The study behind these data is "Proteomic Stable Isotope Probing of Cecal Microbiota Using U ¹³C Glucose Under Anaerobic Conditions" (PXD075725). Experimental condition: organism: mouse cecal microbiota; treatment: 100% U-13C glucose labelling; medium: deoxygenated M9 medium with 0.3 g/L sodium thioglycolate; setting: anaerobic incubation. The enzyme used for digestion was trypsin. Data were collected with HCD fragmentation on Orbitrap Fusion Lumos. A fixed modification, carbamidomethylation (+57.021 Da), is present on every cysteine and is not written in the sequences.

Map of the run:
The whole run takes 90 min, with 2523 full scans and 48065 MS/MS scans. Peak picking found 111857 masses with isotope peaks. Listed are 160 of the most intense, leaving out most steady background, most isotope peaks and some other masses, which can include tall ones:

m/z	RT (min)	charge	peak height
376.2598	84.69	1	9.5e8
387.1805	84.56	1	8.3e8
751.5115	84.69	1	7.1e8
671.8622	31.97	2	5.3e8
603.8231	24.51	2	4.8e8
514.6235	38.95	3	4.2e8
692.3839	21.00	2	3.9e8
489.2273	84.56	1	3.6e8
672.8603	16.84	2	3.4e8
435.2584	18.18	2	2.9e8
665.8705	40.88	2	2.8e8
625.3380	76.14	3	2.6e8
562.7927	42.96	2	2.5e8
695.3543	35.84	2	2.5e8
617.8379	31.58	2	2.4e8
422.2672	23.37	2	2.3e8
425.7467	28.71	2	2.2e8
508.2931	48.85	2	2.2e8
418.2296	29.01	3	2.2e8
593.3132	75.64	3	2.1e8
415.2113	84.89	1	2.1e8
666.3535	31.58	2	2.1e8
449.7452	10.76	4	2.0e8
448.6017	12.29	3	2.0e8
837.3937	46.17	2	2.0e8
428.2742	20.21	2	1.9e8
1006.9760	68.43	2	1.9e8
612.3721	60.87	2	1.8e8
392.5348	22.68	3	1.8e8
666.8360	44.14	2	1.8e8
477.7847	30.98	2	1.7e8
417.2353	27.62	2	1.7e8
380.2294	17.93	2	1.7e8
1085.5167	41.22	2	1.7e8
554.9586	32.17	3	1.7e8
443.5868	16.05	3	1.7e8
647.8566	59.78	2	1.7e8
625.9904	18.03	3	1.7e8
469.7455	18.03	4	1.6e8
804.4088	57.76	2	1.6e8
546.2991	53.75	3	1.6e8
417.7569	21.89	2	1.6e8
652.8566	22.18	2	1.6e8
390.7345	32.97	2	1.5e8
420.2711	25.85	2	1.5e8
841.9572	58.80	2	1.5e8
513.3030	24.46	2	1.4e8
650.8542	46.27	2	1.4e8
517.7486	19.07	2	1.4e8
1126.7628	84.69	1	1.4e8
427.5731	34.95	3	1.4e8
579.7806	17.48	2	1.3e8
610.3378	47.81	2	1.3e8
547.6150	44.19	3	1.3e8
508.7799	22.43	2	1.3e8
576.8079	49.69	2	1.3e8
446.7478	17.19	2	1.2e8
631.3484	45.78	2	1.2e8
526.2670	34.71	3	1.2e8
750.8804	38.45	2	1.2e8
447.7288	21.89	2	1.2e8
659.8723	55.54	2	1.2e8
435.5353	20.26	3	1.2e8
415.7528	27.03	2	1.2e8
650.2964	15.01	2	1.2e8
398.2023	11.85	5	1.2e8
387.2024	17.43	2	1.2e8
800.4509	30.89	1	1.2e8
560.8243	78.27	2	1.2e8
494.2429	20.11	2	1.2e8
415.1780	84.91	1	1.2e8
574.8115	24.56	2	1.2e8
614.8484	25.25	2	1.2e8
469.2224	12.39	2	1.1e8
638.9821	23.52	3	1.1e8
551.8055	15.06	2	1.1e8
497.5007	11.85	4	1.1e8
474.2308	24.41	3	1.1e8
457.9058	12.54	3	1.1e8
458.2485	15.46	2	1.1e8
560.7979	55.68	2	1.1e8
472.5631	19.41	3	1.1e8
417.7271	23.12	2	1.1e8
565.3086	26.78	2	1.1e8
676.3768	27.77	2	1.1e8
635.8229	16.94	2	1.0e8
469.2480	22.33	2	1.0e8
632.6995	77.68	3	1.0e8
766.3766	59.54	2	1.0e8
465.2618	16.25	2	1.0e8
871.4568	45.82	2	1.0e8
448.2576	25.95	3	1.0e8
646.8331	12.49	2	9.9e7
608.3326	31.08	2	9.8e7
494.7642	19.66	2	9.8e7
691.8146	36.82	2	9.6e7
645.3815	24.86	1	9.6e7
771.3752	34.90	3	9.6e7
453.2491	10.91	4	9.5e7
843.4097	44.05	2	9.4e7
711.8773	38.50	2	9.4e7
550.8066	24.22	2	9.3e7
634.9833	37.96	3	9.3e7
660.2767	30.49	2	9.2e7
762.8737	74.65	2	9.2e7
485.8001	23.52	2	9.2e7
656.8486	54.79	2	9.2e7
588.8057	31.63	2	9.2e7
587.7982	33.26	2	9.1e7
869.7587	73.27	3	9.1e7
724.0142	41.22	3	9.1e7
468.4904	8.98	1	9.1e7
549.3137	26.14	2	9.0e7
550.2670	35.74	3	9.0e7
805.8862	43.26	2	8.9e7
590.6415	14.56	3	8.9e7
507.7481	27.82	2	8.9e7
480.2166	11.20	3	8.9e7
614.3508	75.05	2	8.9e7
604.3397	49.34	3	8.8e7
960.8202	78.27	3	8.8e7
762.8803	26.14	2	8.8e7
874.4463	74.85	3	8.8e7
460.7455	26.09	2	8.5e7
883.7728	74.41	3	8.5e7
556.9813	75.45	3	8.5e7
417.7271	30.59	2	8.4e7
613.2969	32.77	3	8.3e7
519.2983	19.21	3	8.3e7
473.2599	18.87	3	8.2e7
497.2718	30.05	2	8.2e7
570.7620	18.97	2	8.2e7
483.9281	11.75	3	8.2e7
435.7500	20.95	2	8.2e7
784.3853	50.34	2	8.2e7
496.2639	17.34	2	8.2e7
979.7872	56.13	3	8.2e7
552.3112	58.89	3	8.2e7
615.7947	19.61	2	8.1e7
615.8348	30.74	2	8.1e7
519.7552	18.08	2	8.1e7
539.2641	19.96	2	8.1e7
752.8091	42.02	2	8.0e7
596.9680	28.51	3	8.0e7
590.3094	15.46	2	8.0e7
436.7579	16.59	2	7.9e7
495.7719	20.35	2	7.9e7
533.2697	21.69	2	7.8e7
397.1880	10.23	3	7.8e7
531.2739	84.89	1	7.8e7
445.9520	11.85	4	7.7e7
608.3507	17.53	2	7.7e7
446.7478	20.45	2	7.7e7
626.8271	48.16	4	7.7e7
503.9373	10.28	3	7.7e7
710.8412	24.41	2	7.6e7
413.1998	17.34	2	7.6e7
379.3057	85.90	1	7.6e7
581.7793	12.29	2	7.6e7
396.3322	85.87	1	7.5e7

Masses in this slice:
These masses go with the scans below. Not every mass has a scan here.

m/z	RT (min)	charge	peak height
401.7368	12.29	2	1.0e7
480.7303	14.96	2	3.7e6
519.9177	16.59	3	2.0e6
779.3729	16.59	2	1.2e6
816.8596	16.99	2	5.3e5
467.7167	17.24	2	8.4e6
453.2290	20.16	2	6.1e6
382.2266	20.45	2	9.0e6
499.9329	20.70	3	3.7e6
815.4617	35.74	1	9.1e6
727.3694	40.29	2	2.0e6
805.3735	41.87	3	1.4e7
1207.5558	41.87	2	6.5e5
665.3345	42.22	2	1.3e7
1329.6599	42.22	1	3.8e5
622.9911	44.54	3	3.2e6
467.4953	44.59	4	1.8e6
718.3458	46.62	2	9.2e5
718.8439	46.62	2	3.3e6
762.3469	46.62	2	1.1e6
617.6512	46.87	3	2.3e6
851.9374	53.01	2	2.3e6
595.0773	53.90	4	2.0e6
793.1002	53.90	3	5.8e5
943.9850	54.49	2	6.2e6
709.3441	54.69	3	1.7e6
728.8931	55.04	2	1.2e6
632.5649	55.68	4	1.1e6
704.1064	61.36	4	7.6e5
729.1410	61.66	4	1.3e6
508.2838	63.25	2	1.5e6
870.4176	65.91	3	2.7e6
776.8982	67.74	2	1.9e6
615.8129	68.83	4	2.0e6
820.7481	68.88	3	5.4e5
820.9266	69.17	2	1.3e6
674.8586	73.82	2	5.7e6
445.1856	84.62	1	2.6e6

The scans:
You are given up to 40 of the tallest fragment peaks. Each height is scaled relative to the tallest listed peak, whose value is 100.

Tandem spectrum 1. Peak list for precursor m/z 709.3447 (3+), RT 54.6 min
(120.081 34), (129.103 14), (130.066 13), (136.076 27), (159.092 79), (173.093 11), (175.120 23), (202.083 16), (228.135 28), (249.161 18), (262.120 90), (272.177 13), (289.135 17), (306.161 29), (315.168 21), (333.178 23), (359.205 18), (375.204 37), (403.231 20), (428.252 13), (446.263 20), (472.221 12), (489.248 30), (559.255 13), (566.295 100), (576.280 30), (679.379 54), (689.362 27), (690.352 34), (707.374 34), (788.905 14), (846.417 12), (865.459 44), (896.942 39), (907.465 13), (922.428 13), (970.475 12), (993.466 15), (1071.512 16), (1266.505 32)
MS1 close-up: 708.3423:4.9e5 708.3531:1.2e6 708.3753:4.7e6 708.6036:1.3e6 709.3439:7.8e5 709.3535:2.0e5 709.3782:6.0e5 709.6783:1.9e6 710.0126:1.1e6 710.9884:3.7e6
Interpretation: WFTDAQEEIVQEYKPSR
Confidence in the match: high, 99%
Fragment matches:
120.081: imm F
136.076: imm Y
159.092: imm W
175.120: y1
306.161: a2
359.205: y3
689.362: y11 2+
788.905: y13 2+
846.417: y14 2+
896.942: y15 2+
907.465: y7
970.475: y16 2+

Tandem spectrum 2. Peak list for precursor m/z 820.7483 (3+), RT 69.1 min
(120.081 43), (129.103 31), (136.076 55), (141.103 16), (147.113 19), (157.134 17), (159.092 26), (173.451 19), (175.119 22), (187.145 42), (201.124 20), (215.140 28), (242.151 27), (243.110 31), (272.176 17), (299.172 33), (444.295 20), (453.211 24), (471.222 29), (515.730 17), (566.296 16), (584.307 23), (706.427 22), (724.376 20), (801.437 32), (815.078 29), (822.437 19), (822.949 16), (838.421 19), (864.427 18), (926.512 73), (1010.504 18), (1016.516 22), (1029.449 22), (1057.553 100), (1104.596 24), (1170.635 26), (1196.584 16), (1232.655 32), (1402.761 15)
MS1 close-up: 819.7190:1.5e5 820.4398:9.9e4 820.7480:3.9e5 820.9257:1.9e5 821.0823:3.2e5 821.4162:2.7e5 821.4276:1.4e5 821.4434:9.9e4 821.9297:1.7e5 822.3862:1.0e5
Interpretation: QKDFQVLEYIWTANPEHSVR
Confidence in the match: fairly high, 90%
Fragment matches:
120.081: b2-H2O 2+
136.076: imm Y
159.092: imm W
175.119: y1
453.211: internal-EHSV
724.376: y6
815.078: p-NH3 3+
838.421: y7
1010.504: y9
1196.584: y10
Probably co-isolated: EVNQIMGYYVGIVR/2 at m/z 820.93, with y4 444.295, b4 471.222, b5 584.307, y6 706.427, y8 926.512, y9 1057.553, y10 1170.635

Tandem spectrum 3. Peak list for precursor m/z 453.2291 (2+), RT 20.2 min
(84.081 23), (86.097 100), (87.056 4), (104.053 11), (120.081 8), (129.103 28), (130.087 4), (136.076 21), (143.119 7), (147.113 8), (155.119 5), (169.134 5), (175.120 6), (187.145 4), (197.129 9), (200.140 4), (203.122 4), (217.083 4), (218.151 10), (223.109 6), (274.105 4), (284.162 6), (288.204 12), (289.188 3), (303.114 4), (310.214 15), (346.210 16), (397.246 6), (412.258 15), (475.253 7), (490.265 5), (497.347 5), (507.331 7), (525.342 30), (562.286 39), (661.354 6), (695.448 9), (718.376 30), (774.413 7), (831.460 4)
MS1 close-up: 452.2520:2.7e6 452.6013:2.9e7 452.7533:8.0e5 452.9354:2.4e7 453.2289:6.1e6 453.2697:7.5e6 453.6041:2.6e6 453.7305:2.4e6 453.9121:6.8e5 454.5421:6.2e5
Interpretation: MGNLSDIR
Confidence in the match: high, 99%
Fragment matches:
86.097: imm L/I
87.056: imm N
104.053: imm M
175.120: y1
288.204: y2
303.114: b3
490.265: y4
774.413: y7
Probably co-isolated: KSPVILGVSEGAAK/3 at m/z 452.60, with y1 147.113, y2 218.151, y3 289.188, y4 346.210, b4 412.258, y5 475.253, b5 525.342, y6 562.286, y7 661.354, b7 695.448, y8 718.376, y9 831.460

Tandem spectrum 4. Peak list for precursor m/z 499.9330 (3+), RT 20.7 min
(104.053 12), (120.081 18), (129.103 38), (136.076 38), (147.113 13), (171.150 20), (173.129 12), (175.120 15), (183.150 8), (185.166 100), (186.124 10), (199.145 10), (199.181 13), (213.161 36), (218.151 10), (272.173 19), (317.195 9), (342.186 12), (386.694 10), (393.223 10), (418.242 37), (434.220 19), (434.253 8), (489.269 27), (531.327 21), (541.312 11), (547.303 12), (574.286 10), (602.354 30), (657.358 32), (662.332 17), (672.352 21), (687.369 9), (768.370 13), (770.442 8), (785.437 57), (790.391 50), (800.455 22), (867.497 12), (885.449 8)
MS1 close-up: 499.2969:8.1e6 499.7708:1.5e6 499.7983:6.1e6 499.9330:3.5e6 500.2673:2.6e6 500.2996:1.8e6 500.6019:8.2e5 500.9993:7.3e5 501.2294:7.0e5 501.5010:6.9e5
Interpretation: EKEHLAQMLTAAR
Confidence in the match: fairly high, 90%
Fragment matches:
104.053: imm M
175.120: y1
317.195: y3
418.242: y4
531.327: y5
547.303: y10-H2O 2+

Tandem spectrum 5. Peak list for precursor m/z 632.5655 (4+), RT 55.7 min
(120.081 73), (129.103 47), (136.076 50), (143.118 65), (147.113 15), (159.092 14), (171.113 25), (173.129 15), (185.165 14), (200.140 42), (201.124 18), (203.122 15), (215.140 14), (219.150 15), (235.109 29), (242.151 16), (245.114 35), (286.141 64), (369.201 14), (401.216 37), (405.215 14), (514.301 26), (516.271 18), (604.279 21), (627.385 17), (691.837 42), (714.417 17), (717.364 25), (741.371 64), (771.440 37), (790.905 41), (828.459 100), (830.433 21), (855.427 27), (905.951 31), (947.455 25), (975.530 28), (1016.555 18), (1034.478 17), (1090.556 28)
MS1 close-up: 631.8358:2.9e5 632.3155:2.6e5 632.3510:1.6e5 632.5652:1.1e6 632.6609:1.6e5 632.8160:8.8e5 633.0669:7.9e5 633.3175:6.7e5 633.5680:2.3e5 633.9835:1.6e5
Interpretation: KAMESGITEVVFDRN[+0.9840]GYLFHGR
Confidence in the match: medium, 80%
Fragment matches:
120.081: imm F
136.076: imm Y
200.140: b2
369.201: y3
516.271: y4
604.279: b6
691.837: y11 2+
717.364: b7
741.371: y12 2+
790.905: y13 2+
855.427: y14 2+
905.951: y15 2+
947.455: b9

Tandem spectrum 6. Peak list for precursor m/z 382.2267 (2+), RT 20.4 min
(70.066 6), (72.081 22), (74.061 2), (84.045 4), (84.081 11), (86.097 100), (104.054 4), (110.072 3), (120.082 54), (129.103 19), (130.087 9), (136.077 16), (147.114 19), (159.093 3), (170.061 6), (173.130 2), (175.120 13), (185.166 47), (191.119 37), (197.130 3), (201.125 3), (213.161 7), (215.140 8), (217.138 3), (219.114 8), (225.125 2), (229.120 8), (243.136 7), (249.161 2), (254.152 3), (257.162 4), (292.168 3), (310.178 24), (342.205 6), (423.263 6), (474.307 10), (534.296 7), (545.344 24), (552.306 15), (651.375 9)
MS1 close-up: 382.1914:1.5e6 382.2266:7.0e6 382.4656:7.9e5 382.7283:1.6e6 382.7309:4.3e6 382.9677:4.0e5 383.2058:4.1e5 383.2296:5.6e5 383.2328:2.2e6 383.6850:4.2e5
Interpretation: no peptide assigned

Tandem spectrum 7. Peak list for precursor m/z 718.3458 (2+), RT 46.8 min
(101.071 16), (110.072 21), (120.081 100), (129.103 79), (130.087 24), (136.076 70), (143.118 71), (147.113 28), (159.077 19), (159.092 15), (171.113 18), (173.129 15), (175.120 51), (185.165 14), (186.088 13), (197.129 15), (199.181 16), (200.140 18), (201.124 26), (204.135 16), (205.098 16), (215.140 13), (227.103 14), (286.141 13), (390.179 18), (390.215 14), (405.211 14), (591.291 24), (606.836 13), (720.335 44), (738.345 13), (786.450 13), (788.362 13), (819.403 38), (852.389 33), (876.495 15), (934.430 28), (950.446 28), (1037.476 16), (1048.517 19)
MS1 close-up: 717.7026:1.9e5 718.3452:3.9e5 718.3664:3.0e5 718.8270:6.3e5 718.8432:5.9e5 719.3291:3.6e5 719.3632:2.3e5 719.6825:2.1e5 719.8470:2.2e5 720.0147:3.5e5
Interpretation: TGASAFLYDATYR
Confidence in the match: very low, 35%
Fragment matches:
120.081: imm F
136.076: imm Y
159.077: b2
175.120: y1
788.362: y6
1048.517: y8

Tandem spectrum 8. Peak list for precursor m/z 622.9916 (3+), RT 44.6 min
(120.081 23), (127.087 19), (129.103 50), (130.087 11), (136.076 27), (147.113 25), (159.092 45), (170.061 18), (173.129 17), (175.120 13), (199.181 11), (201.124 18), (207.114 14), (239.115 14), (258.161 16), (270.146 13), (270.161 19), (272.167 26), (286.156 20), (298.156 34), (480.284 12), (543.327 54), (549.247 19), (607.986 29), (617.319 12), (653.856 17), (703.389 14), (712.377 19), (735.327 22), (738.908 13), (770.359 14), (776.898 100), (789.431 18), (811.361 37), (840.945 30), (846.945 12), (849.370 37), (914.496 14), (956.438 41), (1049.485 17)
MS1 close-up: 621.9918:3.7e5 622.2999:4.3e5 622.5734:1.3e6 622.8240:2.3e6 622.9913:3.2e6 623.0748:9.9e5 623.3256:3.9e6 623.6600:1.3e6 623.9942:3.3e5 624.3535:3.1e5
Interpretation: WKELTTRDEIDSFVK
Confidence in the match: fairly high, 90%
Fragment matches:
120.081: imm F
129.103: y1-H2O
130.087: y1-NH3
147.113: y1
159.092: imm W
298.156: y5 2+
480.284: y4
617.319: p-NH3 3+
712.377: y12 2+
776.898: y13 2+
840.945: y14 2+

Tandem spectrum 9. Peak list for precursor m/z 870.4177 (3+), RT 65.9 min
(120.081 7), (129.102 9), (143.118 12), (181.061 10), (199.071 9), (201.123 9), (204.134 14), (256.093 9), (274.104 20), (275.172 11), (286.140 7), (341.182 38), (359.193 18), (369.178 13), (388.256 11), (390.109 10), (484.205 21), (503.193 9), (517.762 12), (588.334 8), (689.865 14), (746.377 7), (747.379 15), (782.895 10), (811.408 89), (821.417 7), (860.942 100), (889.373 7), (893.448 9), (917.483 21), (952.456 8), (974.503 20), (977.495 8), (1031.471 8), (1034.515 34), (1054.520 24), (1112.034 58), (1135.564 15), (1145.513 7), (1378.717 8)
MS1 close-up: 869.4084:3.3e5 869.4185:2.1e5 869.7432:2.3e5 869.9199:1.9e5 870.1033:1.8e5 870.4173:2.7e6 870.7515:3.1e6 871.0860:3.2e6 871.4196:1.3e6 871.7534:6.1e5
Interpretation: ESGIDCNIVGADGFESEKLAELAGK
Confidence in the match: high, 99%
Fragment matches:
120.081: imm F
129.102: y1-H2O
199.071: b2-H2O
204.134: y2
256.093: b3-H2O
274.104: b3
275.172: y3
286.140: internal-GID
369.178: b4-H2O
388.256: y4
390.109: internal-DCN
484.205: b5-H2O
503.193: internal-IDCN
588.334: y6
689.865: y13 2+
747.379: y14 2+
782.895: y15 2+
811.408: y16 2+
860.942: y17 2+
889.373: b8
917.483: y18 2+
974.503: y19 2+
1054.520: y20 2+
1112.034: y21 2+
1378.717: y13

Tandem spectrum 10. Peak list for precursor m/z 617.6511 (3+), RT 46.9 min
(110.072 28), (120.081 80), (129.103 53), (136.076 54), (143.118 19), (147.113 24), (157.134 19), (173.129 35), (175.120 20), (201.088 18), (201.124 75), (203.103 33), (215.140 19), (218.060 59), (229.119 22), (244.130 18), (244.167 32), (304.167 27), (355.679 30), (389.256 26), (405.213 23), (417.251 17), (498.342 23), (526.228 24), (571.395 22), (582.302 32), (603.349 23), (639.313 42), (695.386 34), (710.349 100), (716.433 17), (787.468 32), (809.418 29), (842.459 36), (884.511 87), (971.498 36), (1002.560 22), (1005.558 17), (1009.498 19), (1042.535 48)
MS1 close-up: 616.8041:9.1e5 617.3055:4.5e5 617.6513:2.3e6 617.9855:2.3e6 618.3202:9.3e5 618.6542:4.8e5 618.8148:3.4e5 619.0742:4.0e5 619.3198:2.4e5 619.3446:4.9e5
Interpretation: HSETALAVAQFLDSHPK
Confidence in the match: fairly high, 90%
Fragment matches:
110.072: imm H
120.081: imm F
129.103: y1-H2O
147.113: y1
244.167: y2
355.679: b7 2+
405.213: b8 2+
526.228: b5
639.313: b6
710.349: b7
809.418: b8
971.498: y8
1042.535: y9

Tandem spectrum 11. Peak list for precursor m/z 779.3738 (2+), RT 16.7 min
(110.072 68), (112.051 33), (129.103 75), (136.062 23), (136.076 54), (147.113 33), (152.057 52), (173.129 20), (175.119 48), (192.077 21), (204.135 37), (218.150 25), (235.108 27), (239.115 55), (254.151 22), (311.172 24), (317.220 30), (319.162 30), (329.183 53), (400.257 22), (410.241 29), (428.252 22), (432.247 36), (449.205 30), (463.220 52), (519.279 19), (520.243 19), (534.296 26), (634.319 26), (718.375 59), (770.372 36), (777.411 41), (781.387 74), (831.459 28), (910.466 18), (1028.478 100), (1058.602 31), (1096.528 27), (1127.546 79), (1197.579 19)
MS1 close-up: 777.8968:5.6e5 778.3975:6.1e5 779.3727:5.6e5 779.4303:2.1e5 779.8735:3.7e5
Interpretation: HTVEAGEDSITVDGK
Confidence in the match: fairly high, 90%
Fragment matches:
110.072: imm H
129.103: y1-H2O
147.113: y1
204.135: y2
239.115: b2
319.162: y3
519.279: y5
520.243: b10 2+
770.372: p-H2O 2+
Probably co-isolated: ATVGVVGNSEHSLER/2 at m/z 777.90, with y1 175.119, b4 329.183, b5 428.252, y9 1028.478, y10 1127.546

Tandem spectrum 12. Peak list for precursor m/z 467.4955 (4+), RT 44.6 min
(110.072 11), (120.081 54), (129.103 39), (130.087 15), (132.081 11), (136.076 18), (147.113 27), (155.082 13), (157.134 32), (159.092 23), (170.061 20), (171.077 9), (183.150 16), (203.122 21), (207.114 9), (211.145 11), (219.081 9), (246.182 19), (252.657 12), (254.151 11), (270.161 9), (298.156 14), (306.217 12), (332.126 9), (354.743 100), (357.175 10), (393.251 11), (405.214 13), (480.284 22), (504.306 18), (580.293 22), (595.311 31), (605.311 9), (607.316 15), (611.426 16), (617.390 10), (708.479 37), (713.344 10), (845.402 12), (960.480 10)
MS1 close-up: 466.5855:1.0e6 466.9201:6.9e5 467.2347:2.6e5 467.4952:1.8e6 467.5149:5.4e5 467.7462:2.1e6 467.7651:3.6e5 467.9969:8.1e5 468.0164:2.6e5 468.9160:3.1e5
Same neutral mass as scan 8, at another charge and at about the same time. Shared peaks include scan 8's y1, y4 and y5 2+.
Interpretation: WKELTTRDEIDSFVK
Confidence in the match: high, 99%
Fragment matches:
120.081: imm F
129.103: y1-H2O
130.087: y1-NH3
147.113: y1
159.092: imm W
246.182: y2
298.156: y5 2+
393.251: y3
480.284: y4
580.293: b9 2+
595.311: y5
605.311: y10 2+

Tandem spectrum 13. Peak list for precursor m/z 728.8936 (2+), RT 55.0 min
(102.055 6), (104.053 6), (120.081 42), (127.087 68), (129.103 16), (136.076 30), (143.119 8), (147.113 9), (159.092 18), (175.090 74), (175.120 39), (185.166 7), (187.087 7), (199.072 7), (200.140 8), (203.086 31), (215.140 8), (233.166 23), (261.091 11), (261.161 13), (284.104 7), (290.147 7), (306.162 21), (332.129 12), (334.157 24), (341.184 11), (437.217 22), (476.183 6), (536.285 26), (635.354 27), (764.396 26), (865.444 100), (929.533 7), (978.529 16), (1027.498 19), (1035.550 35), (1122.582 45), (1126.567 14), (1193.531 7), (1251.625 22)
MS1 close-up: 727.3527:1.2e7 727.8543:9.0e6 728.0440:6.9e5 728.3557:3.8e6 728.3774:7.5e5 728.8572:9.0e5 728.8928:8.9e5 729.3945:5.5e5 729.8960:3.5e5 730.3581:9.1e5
Interpretation: WNQVEIVNVDIK
Confidence in the match: low, 60%
Fragment matches:
102.055: imm E
129.103: y1-H2O
147.113: y1
159.092: imm W
284.104: b2-NH3
929.533: y8
Probably co-isolated: AMESGITEVVFDR/2 at m/z 727.35, with y1 175.120, b2 203.086, y2 290.147, b3 332.129, y3 437.217, b5 476.183, y4 536.285, y5 635.354, y6 764.396, y7 865.444, y8 978.529, y9 1035.550, y10 1122.582, y11 1251.625

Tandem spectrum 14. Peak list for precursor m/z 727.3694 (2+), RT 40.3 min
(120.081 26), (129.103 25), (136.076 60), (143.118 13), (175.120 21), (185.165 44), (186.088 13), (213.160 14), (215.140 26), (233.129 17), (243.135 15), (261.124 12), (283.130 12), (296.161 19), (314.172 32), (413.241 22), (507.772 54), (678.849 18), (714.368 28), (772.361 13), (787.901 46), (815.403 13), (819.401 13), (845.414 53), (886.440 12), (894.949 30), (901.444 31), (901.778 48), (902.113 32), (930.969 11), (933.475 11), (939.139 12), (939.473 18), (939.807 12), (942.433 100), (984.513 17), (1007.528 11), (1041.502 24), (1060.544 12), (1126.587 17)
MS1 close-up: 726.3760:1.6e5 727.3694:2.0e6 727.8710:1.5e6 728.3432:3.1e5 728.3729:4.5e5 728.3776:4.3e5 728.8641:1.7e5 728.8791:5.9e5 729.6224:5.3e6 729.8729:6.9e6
Interpretation: EIAVVPYEYNTR
Confidence in the match: fairly high, 90%
Fragment matches:
136.076: imm Y
175.120: y1
215.140: a2
243.135: b2
296.161: b3-H2O
314.172: b3
413.241: b4
942.433: y7
1041.502: y8

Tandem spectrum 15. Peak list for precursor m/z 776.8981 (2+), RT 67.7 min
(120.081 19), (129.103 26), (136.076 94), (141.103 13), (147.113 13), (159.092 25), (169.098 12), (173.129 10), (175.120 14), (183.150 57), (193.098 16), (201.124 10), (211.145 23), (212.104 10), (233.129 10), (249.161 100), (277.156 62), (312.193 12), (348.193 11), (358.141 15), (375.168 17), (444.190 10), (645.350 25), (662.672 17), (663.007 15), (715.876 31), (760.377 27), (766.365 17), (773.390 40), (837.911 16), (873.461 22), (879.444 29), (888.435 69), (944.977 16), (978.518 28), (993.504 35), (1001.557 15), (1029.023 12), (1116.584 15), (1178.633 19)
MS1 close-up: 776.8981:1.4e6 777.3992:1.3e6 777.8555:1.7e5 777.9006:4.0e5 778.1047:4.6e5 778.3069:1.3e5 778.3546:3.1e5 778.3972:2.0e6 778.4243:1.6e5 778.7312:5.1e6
Interpretation: NPYSIVLFDEVEK
Confidence in the match: fairly high, 95%
Fragment matches:
120.081: imm F
129.103: y1-H2O
136.076: imm Y
147.113: y1
212.104: b2
358.141: b3-NH3
375.168: b3
444.190: b4-H2O
766.365: y6
879.444: y7
978.518: y8
1178.633: y10

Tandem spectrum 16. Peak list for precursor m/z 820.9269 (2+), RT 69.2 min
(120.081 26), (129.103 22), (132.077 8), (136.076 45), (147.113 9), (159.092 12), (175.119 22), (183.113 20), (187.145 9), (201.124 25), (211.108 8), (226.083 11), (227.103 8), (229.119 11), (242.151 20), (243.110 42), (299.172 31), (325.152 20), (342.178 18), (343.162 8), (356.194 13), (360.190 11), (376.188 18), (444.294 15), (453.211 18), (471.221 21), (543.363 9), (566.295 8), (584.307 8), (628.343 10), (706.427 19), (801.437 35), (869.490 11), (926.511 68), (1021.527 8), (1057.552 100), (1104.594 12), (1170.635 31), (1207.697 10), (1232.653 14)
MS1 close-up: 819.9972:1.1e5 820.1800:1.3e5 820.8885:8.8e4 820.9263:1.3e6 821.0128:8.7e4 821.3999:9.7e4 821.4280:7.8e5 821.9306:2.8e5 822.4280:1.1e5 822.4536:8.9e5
Interpretation: EVNQIMGYYVGIVR
Confidence in the match: high, 99%
Fragment matches:
136.076: imm Y
175.119: y1
201.124: a2
211.108: b2-H2O
229.119: b2
242.151: internal-QI
243.110: internal-NQ
325.152: b3-H2O
342.178: internal-VNQ
343.162: b3
356.194: internal-NQI
444.294: y4
453.211: b4-H2O
471.221: b4
543.363: y5
566.295: b5-H2O
584.307: b5
706.427: y6
869.490: y7
926.511: y8
1057.552: y9
1170.635: y10

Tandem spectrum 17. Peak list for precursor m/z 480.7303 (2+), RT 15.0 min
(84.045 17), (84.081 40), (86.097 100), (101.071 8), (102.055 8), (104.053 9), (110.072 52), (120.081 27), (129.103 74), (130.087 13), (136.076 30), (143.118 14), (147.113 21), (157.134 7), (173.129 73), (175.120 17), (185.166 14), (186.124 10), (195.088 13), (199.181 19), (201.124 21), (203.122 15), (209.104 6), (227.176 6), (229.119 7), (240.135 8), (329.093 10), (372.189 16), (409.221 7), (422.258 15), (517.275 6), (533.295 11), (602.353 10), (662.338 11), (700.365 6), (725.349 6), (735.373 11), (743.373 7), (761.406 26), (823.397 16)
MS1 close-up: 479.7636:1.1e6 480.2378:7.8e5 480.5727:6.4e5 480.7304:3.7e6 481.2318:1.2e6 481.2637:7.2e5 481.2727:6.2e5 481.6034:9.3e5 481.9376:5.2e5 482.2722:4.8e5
Interpretation: HGLEDSFR
Confidence in the match: fairly high, 95%
Fragment matches:
84.045: imm E-H2O
86.097: imm L/I
102.055: imm E
110.072: imm H
120.081: imm F
175.120: y1
195.088: b2
409.221: y3
823.397: y7

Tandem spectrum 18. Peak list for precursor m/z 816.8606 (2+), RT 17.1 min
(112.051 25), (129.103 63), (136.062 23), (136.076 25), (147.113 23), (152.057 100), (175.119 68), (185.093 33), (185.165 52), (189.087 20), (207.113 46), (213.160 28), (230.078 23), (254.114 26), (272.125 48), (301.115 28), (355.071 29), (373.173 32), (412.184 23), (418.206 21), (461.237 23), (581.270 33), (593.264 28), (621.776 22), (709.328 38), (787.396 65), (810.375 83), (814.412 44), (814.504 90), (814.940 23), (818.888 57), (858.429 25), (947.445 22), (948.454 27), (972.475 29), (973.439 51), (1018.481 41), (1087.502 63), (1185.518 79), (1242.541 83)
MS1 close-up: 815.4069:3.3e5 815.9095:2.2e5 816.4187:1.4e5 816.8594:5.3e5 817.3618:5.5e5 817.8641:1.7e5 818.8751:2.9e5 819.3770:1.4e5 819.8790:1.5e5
Interpretation: STTTGPDYTQYNER
Confidence in the match: high, 99%
Fragment matches:
136.076: imm Y
175.119: y1
189.087: b2
272.125: b3-H2O
373.173: b4-H2O
418.206: y3
581.270: y4
593.264: y9 2+
621.776: y10 2+
709.328: y5
810.375: y6
973.439: y7
1185.518: y9
1242.541: y10

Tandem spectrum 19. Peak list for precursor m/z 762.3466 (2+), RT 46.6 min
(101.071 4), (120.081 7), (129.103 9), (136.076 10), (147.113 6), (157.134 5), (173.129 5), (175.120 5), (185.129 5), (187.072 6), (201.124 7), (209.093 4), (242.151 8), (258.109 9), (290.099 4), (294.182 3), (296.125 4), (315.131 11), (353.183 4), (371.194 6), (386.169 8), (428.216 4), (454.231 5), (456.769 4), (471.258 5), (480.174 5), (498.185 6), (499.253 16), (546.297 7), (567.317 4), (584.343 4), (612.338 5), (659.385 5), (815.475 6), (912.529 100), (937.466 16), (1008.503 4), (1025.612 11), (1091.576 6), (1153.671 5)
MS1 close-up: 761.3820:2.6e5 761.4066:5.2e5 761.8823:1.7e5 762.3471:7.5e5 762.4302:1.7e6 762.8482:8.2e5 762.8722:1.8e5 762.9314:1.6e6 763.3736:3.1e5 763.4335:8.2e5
Interpretation: EPSSDAPMCALAFK
Confidence in the match: fairly high, 90%
Fragment matches:
120.081: imm F
129.103: y1-H2O
147.113: y1
209.093: b2-H2O
294.182: y2
296.125: b3-H2O
498.185: b5-H2O
937.466: y8
1008.503: y9

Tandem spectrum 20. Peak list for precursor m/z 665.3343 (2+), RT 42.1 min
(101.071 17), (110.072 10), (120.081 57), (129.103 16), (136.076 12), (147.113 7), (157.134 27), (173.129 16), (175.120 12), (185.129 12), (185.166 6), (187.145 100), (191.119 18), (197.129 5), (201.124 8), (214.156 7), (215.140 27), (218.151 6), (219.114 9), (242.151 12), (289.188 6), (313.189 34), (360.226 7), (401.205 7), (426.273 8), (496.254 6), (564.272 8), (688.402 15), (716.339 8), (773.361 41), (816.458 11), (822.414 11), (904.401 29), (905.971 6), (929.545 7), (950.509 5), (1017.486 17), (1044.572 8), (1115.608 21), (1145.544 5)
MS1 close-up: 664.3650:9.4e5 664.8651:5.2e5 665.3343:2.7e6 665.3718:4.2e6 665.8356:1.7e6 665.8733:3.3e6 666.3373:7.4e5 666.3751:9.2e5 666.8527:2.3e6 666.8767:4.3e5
Interpretation: AIQLMGGYGYTR
Confidence in the match: high, 99%
Fragment matches:
101.071: imm Q
136.076: imm Y
157.134: a2
175.120: y1
185.129: b2
313.189: b3
426.273: b4
496.254: y4
564.272: y10-H2O 2+
716.339: y6
773.361: y7
904.401: y8
1017.486: y9
1145.544: y10

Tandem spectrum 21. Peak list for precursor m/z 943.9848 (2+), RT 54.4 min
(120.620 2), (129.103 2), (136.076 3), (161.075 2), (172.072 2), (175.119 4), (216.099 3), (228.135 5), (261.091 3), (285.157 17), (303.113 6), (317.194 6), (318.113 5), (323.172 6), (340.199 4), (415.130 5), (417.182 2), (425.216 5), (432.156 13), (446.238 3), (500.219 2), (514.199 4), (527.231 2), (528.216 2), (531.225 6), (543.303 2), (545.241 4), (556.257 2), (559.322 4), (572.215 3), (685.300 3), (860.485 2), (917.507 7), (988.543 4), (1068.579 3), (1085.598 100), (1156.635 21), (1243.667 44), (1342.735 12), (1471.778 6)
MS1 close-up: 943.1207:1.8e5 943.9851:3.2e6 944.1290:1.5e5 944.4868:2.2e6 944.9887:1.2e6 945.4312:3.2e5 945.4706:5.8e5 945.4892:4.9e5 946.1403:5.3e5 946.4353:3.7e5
Interpretation: no confident match

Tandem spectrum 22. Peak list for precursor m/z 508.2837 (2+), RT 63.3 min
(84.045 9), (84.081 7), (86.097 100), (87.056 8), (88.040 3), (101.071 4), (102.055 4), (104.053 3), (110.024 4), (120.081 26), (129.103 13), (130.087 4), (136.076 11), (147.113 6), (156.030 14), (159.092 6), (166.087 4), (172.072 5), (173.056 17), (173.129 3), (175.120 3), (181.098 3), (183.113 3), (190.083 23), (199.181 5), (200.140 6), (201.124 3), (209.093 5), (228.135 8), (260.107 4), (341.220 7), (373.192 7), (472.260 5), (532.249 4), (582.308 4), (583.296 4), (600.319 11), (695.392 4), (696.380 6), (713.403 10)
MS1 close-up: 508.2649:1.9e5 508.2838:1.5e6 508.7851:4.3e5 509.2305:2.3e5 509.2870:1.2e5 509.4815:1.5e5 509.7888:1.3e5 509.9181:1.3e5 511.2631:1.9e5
Interpretation: QVLMQLING
Confidence in the match: high, 99%
Fragment matches:
84.045: imm Q-NH3
86.097: imm L/I
87.056: imm N
101.071: a1
104.053: imm M
172.072: y2-H2O
173.056: y2-NH3
190.083: y2
200.140: a2
228.135: b2
260.107: internal-MQ
341.220: b3
373.192: internal-LMQ
472.260: b4
582.308: b5-H2O
583.296: b5-NH3
600.319: b5
695.392: b6-H2O
696.380: b6-NH3
713.403: b6

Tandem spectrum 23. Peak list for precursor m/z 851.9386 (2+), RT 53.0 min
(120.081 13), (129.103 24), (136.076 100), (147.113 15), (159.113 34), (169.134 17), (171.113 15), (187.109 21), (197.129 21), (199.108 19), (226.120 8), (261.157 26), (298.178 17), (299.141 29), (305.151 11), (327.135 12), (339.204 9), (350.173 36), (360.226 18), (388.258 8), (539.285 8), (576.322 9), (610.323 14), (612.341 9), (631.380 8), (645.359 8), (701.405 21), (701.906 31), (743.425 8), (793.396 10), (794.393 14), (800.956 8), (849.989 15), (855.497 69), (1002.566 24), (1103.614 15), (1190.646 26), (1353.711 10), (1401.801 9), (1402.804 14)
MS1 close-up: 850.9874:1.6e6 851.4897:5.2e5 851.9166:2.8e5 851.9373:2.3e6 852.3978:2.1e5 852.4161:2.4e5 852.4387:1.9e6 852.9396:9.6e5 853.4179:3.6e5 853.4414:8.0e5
Interpretation: SVYYSTFPIQEAAVK
Confidence in the match: high, 99%
Fragment matches:
120.081: imm F
129.103: y1-H2O
136.076: imm Y
147.113: y1
159.113: a2
171.113: internal-AV
187.109: b2
299.141: internal-YY-CO
327.135: internal-YY
339.204: internal-PIQ
350.173: b3
388.258: y4
539.285: internal-PIQEA
610.323: internal-PIQEAA
645.359: y6
855.497: y8
1002.566: y9
1103.614: y10
1190.646: y11
1353.711: y12

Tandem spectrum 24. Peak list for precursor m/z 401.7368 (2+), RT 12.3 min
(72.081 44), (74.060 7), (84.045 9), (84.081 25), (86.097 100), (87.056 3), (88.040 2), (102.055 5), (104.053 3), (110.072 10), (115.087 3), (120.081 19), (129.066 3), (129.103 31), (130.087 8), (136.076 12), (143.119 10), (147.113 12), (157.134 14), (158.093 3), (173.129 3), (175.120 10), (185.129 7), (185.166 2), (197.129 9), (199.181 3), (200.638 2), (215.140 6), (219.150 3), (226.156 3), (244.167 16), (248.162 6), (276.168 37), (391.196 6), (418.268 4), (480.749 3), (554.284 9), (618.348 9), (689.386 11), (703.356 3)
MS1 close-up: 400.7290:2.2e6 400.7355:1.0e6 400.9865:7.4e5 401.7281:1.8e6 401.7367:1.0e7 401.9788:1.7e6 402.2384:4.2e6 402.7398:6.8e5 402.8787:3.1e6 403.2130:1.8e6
Interpretation: IAAEGLTK
Confidence in the match: high, 99%
Fragment matches:
74.060: imm T
84.045: imm E-H2O
84.081: imm K-NH3
86.097: imm L/I
102.055: imm E
129.103: y1-H2O
130.087: y1-NH3
147.113: y1
157.134: a2
185.129: b2
248.162: y2
418.268: y4
618.348: y6
689.386: y7

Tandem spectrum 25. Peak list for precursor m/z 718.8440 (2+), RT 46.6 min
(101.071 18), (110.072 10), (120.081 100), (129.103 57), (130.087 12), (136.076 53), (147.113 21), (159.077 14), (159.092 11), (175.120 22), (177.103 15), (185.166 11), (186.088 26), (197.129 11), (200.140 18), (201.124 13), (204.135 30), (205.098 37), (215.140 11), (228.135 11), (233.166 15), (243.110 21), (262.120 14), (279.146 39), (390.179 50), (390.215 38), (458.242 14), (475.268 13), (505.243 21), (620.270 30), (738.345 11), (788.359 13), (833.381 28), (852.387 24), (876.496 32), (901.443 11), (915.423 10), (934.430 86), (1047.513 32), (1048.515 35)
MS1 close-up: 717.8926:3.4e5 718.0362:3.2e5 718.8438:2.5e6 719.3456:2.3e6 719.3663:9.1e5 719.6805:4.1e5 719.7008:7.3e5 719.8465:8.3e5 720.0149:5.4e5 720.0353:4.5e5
Interpretation: TGASAFLYDATYR picked at isotope +1
Confidence in the match: low, 60%
Fragment matches:
120.081: imm F
136.076: imm Y
159.077: b2
175.120: y1
788.359: y6
901.443: y7
1048.515: y8

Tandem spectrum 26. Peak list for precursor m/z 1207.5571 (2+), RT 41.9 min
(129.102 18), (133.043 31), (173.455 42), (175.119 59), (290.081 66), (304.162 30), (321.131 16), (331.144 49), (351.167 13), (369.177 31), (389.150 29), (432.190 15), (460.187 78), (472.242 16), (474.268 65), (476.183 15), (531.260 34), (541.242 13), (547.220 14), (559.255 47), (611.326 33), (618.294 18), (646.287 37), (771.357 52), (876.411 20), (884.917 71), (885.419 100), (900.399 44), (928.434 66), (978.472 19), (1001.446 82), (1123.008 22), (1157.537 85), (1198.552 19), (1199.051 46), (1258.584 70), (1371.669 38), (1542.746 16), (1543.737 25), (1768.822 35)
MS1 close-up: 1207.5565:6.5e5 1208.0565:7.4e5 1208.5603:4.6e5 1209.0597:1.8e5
Interpretation: GLCEVSPEGNLTGVTECHGIER
Confidence in the match: high, 99%
Fragment matches:
133.043: imm C(cam)
175.119: y1
290.081: internal-CE
304.162: y2
331.144: b3
389.150: internal-CEV
432.190: a4
460.187: b4
474.268: y4
476.183: internal-CEVS
531.260: a5
541.242: b5-H2O
559.255: b5
611.326: y5
618.294: a6
646.287: b6
771.357: y6
876.411: y16-NH3 2+
884.917: y16 2+
885.419: y16 2+ 13C
900.399: y7
928.434: y17 2+
1001.446: y8
1157.537: y10
1198.552: p-H2O 2+
1199.051: p-NH3 2+
1258.584: y11
1371.669: y12
1542.746: y14
1543.737: y14 13C
1768.822: y16

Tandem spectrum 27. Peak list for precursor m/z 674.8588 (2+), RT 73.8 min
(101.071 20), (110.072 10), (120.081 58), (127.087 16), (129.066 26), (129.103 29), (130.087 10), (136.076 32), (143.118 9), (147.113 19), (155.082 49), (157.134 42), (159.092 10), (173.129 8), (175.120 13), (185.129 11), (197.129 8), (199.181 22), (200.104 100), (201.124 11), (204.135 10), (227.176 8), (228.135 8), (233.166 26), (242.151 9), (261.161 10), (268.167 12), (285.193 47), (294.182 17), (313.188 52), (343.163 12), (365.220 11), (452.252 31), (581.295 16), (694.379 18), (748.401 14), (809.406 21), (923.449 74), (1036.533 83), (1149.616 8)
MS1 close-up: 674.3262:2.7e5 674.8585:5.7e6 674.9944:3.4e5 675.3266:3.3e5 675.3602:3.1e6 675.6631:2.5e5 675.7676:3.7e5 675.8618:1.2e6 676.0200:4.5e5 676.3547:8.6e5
Interpretation: GAAIINDLESAFK
Confidence in the match: high, 99%
Fragment matches:
101.071: a2
120.081: imm F
129.066: b2
129.103: y1-H2O
130.087: y1-NH3
147.113: y1
157.134: internal-AI-CO
185.129: internal-AI
199.181: internal-II-CO
200.104: b3
227.176: internal-II
228.135: internal-IN
285.193: a4
294.182: y2
313.188: b4
343.163: internal-IND
365.220: y3
452.252: y4
581.295: y5
694.379: y6
809.406: y7
923.449: y8
1036.533: y9
1149.616: y10

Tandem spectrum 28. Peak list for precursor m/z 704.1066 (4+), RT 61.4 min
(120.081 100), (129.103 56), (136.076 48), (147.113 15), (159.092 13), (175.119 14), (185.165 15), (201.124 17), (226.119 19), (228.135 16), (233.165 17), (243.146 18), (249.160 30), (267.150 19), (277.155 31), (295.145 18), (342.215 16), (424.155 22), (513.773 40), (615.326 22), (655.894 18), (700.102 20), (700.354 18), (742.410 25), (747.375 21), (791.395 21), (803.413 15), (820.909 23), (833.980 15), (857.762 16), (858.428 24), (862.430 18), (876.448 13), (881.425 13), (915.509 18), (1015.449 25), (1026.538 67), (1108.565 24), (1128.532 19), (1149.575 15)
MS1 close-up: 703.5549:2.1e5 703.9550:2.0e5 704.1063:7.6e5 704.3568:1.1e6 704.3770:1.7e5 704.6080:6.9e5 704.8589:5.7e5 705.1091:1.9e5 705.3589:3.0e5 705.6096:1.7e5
Interpretation: NKVQDYADKFGVQFFPGEKPWGQK
Confidence in the match: fairly high, 90%
Fragment matches:
120.081: imm F
129.103: y1-H2O
136.076: imm Y
147.113: y1
159.092: imm W
226.119: b2-NH3
228.135: internal-VQ
243.146: b2
267.150: internal-FF-CO
295.145: internal-FF
342.215: b3
513.773: y9 2+
615.326: y5
747.375: b13 2+
820.909: b14 2+
857.762: y22 3+
876.448: y15 2+
1026.538: y9

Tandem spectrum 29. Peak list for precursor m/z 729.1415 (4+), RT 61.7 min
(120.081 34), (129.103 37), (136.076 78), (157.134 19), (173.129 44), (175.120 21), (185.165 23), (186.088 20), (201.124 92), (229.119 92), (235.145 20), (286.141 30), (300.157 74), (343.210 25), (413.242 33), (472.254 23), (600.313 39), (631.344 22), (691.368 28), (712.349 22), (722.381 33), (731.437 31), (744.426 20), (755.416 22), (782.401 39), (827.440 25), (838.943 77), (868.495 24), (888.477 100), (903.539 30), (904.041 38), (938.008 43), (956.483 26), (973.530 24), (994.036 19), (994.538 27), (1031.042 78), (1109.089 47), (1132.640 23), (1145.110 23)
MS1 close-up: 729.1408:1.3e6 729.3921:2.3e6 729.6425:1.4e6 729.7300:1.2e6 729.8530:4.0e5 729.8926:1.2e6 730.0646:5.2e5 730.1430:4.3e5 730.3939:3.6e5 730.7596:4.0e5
Interpretation: VEALVNAGVDAVVIDTAHGHSANVVNTLK
Confidence in the match: fairly high, 90%
Fragment matches:
129.103: y1-H2O
186.088: internal-NA
201.124: a2
229.119: b2
286.141: internal-VDA
300.157: b3
413.242: b4
782.401: y15 2+
838.943: y16 2+
888.477: y17 2+
938.008: y18 2+
973.530: y19 2+
1031.042: y20 2+
1109.089: y22 2+

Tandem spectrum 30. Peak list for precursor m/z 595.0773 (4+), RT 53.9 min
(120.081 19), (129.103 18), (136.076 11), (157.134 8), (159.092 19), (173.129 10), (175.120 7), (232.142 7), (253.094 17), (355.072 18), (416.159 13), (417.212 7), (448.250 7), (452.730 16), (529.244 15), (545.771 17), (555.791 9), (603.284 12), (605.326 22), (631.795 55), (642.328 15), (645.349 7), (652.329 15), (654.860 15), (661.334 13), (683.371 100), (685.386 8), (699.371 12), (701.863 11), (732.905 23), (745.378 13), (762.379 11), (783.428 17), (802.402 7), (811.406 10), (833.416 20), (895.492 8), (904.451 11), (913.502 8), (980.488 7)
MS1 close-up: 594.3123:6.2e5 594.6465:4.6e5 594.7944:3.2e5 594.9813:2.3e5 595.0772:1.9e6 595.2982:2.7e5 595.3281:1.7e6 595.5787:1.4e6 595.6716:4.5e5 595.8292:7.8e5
Interpretation: IAKEEGALTVGVVTRPFTFEGR
Confidence in the match: fairly high, 90%
Fragment matches:
120.081: imm F
157.134: a2
175.120: y1
232.142: y2
448.250: b9-H2O 2+
555.791: y9 2+
605.326: y10 2+
654.860: y11 2+
683.371: y12 2+
699.371: b7
732.905: y13 2+
783.428: y14 2+
895.492: b9-H2O
913.502: b9

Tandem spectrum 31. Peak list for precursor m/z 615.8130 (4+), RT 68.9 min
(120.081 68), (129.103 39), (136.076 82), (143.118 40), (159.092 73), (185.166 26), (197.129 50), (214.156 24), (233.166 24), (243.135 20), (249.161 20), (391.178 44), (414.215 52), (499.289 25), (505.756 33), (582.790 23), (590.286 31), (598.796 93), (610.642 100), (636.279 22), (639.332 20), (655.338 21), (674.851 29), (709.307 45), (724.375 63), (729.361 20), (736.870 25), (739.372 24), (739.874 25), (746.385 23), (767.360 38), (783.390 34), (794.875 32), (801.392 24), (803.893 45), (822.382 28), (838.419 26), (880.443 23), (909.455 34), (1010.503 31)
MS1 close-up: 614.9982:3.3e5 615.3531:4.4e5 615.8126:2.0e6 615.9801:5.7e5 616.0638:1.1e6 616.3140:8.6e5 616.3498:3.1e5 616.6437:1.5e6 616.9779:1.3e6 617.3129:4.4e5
Same neutral mass as scan 2, at another charge and at about the same time. Recurring here: that scan's y6, y7 and y9.
Interpretation: QKDFQVLEYIWTANPEHSVR
Confidence in the match: fairly high, 90%
Fragment matches:
120.081: imm F
136.076: imm Y
159.092: imm W
243.135: internal-LE
505.756: y9 2+
590.286: y10-NH3 2+
598.796: y10 2+
655.338: y11 2+
724.375: y6
729.361: b6-NH3
736.870: y12 2+
746.385: b6
801.392: y13 2+
838.419: y7
909.455: y8
1010.503: y9

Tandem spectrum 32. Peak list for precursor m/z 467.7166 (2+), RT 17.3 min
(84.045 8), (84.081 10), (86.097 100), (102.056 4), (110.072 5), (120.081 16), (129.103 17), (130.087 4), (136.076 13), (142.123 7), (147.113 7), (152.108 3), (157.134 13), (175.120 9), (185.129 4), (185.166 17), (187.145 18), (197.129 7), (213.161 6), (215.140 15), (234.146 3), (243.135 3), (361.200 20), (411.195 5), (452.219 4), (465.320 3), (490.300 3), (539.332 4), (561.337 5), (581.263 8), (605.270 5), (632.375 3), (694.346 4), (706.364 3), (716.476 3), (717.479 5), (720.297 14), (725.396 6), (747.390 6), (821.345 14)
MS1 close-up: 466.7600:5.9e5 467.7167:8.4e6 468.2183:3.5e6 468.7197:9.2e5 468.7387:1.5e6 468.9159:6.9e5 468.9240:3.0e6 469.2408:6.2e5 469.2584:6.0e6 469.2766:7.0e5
Interpretation: ITDEDWR
Confidence in the match: medium, 75%
Also possible: LTDDEWR - very low, 25%
Fragment matches under the best match:
84.045: imm E-H2O
86.097: imm L/I
102.056: imm E
175.120: y1
187.145: a2
197.129: b2-H2O
215.140: b2
361.200: y2
605.270: y4
720.297: y5
821.345: y6

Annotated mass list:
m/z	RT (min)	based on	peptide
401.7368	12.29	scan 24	IAAEGLTK
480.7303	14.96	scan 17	HGLEDSFR
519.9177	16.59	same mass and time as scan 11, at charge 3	HTVEAGEDSITVDGK
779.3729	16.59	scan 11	HTVEAGEDSITVDGK
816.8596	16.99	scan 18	STTTGPDYTQYNER
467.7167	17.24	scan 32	ITDEDWR (uncertain)
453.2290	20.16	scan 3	MGNLSDIR
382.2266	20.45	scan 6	unlabelled
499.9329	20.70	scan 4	EKEHLAQMLTAAR
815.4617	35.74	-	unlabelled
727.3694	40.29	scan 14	EIAVVPYEYNTR
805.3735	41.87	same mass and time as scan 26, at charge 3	GLCEVSPEGNLTGVTECHGIER
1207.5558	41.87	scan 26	GLCEVSPEGNLTGVTECHGIER
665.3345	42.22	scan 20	AIQLMGGYGYTR
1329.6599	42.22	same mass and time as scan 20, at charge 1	AIQLMGGYGYTR
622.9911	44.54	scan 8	WKELTTRDEIDSFVK
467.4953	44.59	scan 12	WKELTTRDEIDSFVK
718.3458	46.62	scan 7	TGASAFLYDATYR (only a guess)
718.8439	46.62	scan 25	TGASAFLYDATYR picked at isotope +1 (uncertain)
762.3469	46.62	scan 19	EPSSDAPMCALAFK
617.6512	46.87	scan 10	HSETALAVAQFLDSHPK
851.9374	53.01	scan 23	SVYYSTFPIQEAAVK
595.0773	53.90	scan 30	IAKEEGALTVGVVTRPFTFEGR
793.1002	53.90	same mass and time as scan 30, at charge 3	IAKEEGALTVGVVTRPFTFEGR
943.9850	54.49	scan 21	unlabelled
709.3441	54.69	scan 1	WFTDAQEEIVQEYKPSR
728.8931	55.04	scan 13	WNQVEIVNVDIK (uncertain)
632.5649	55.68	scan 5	KAMESGITEVVFDRN[+0.9840]GYLFHGR (uncertain)
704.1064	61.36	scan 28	NKVQDYADKFGVQFFPGEKPWGQK
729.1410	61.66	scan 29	VEALVNAGVDAVVIDTAHGHSANVVNTLK
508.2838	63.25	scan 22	QVLMQLING
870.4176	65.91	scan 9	ESGIDCNIVGADGFESEKLAELAGK
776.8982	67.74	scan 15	NPYSIVLFDEVEK
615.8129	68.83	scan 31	QKDFQVLEYIWTANPEHSVR
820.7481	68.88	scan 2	QKDFQVLEYIWTANPEHSVR
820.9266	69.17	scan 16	EVNQIMGYYVGIVR
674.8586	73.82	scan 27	GAAIINDLESAFK
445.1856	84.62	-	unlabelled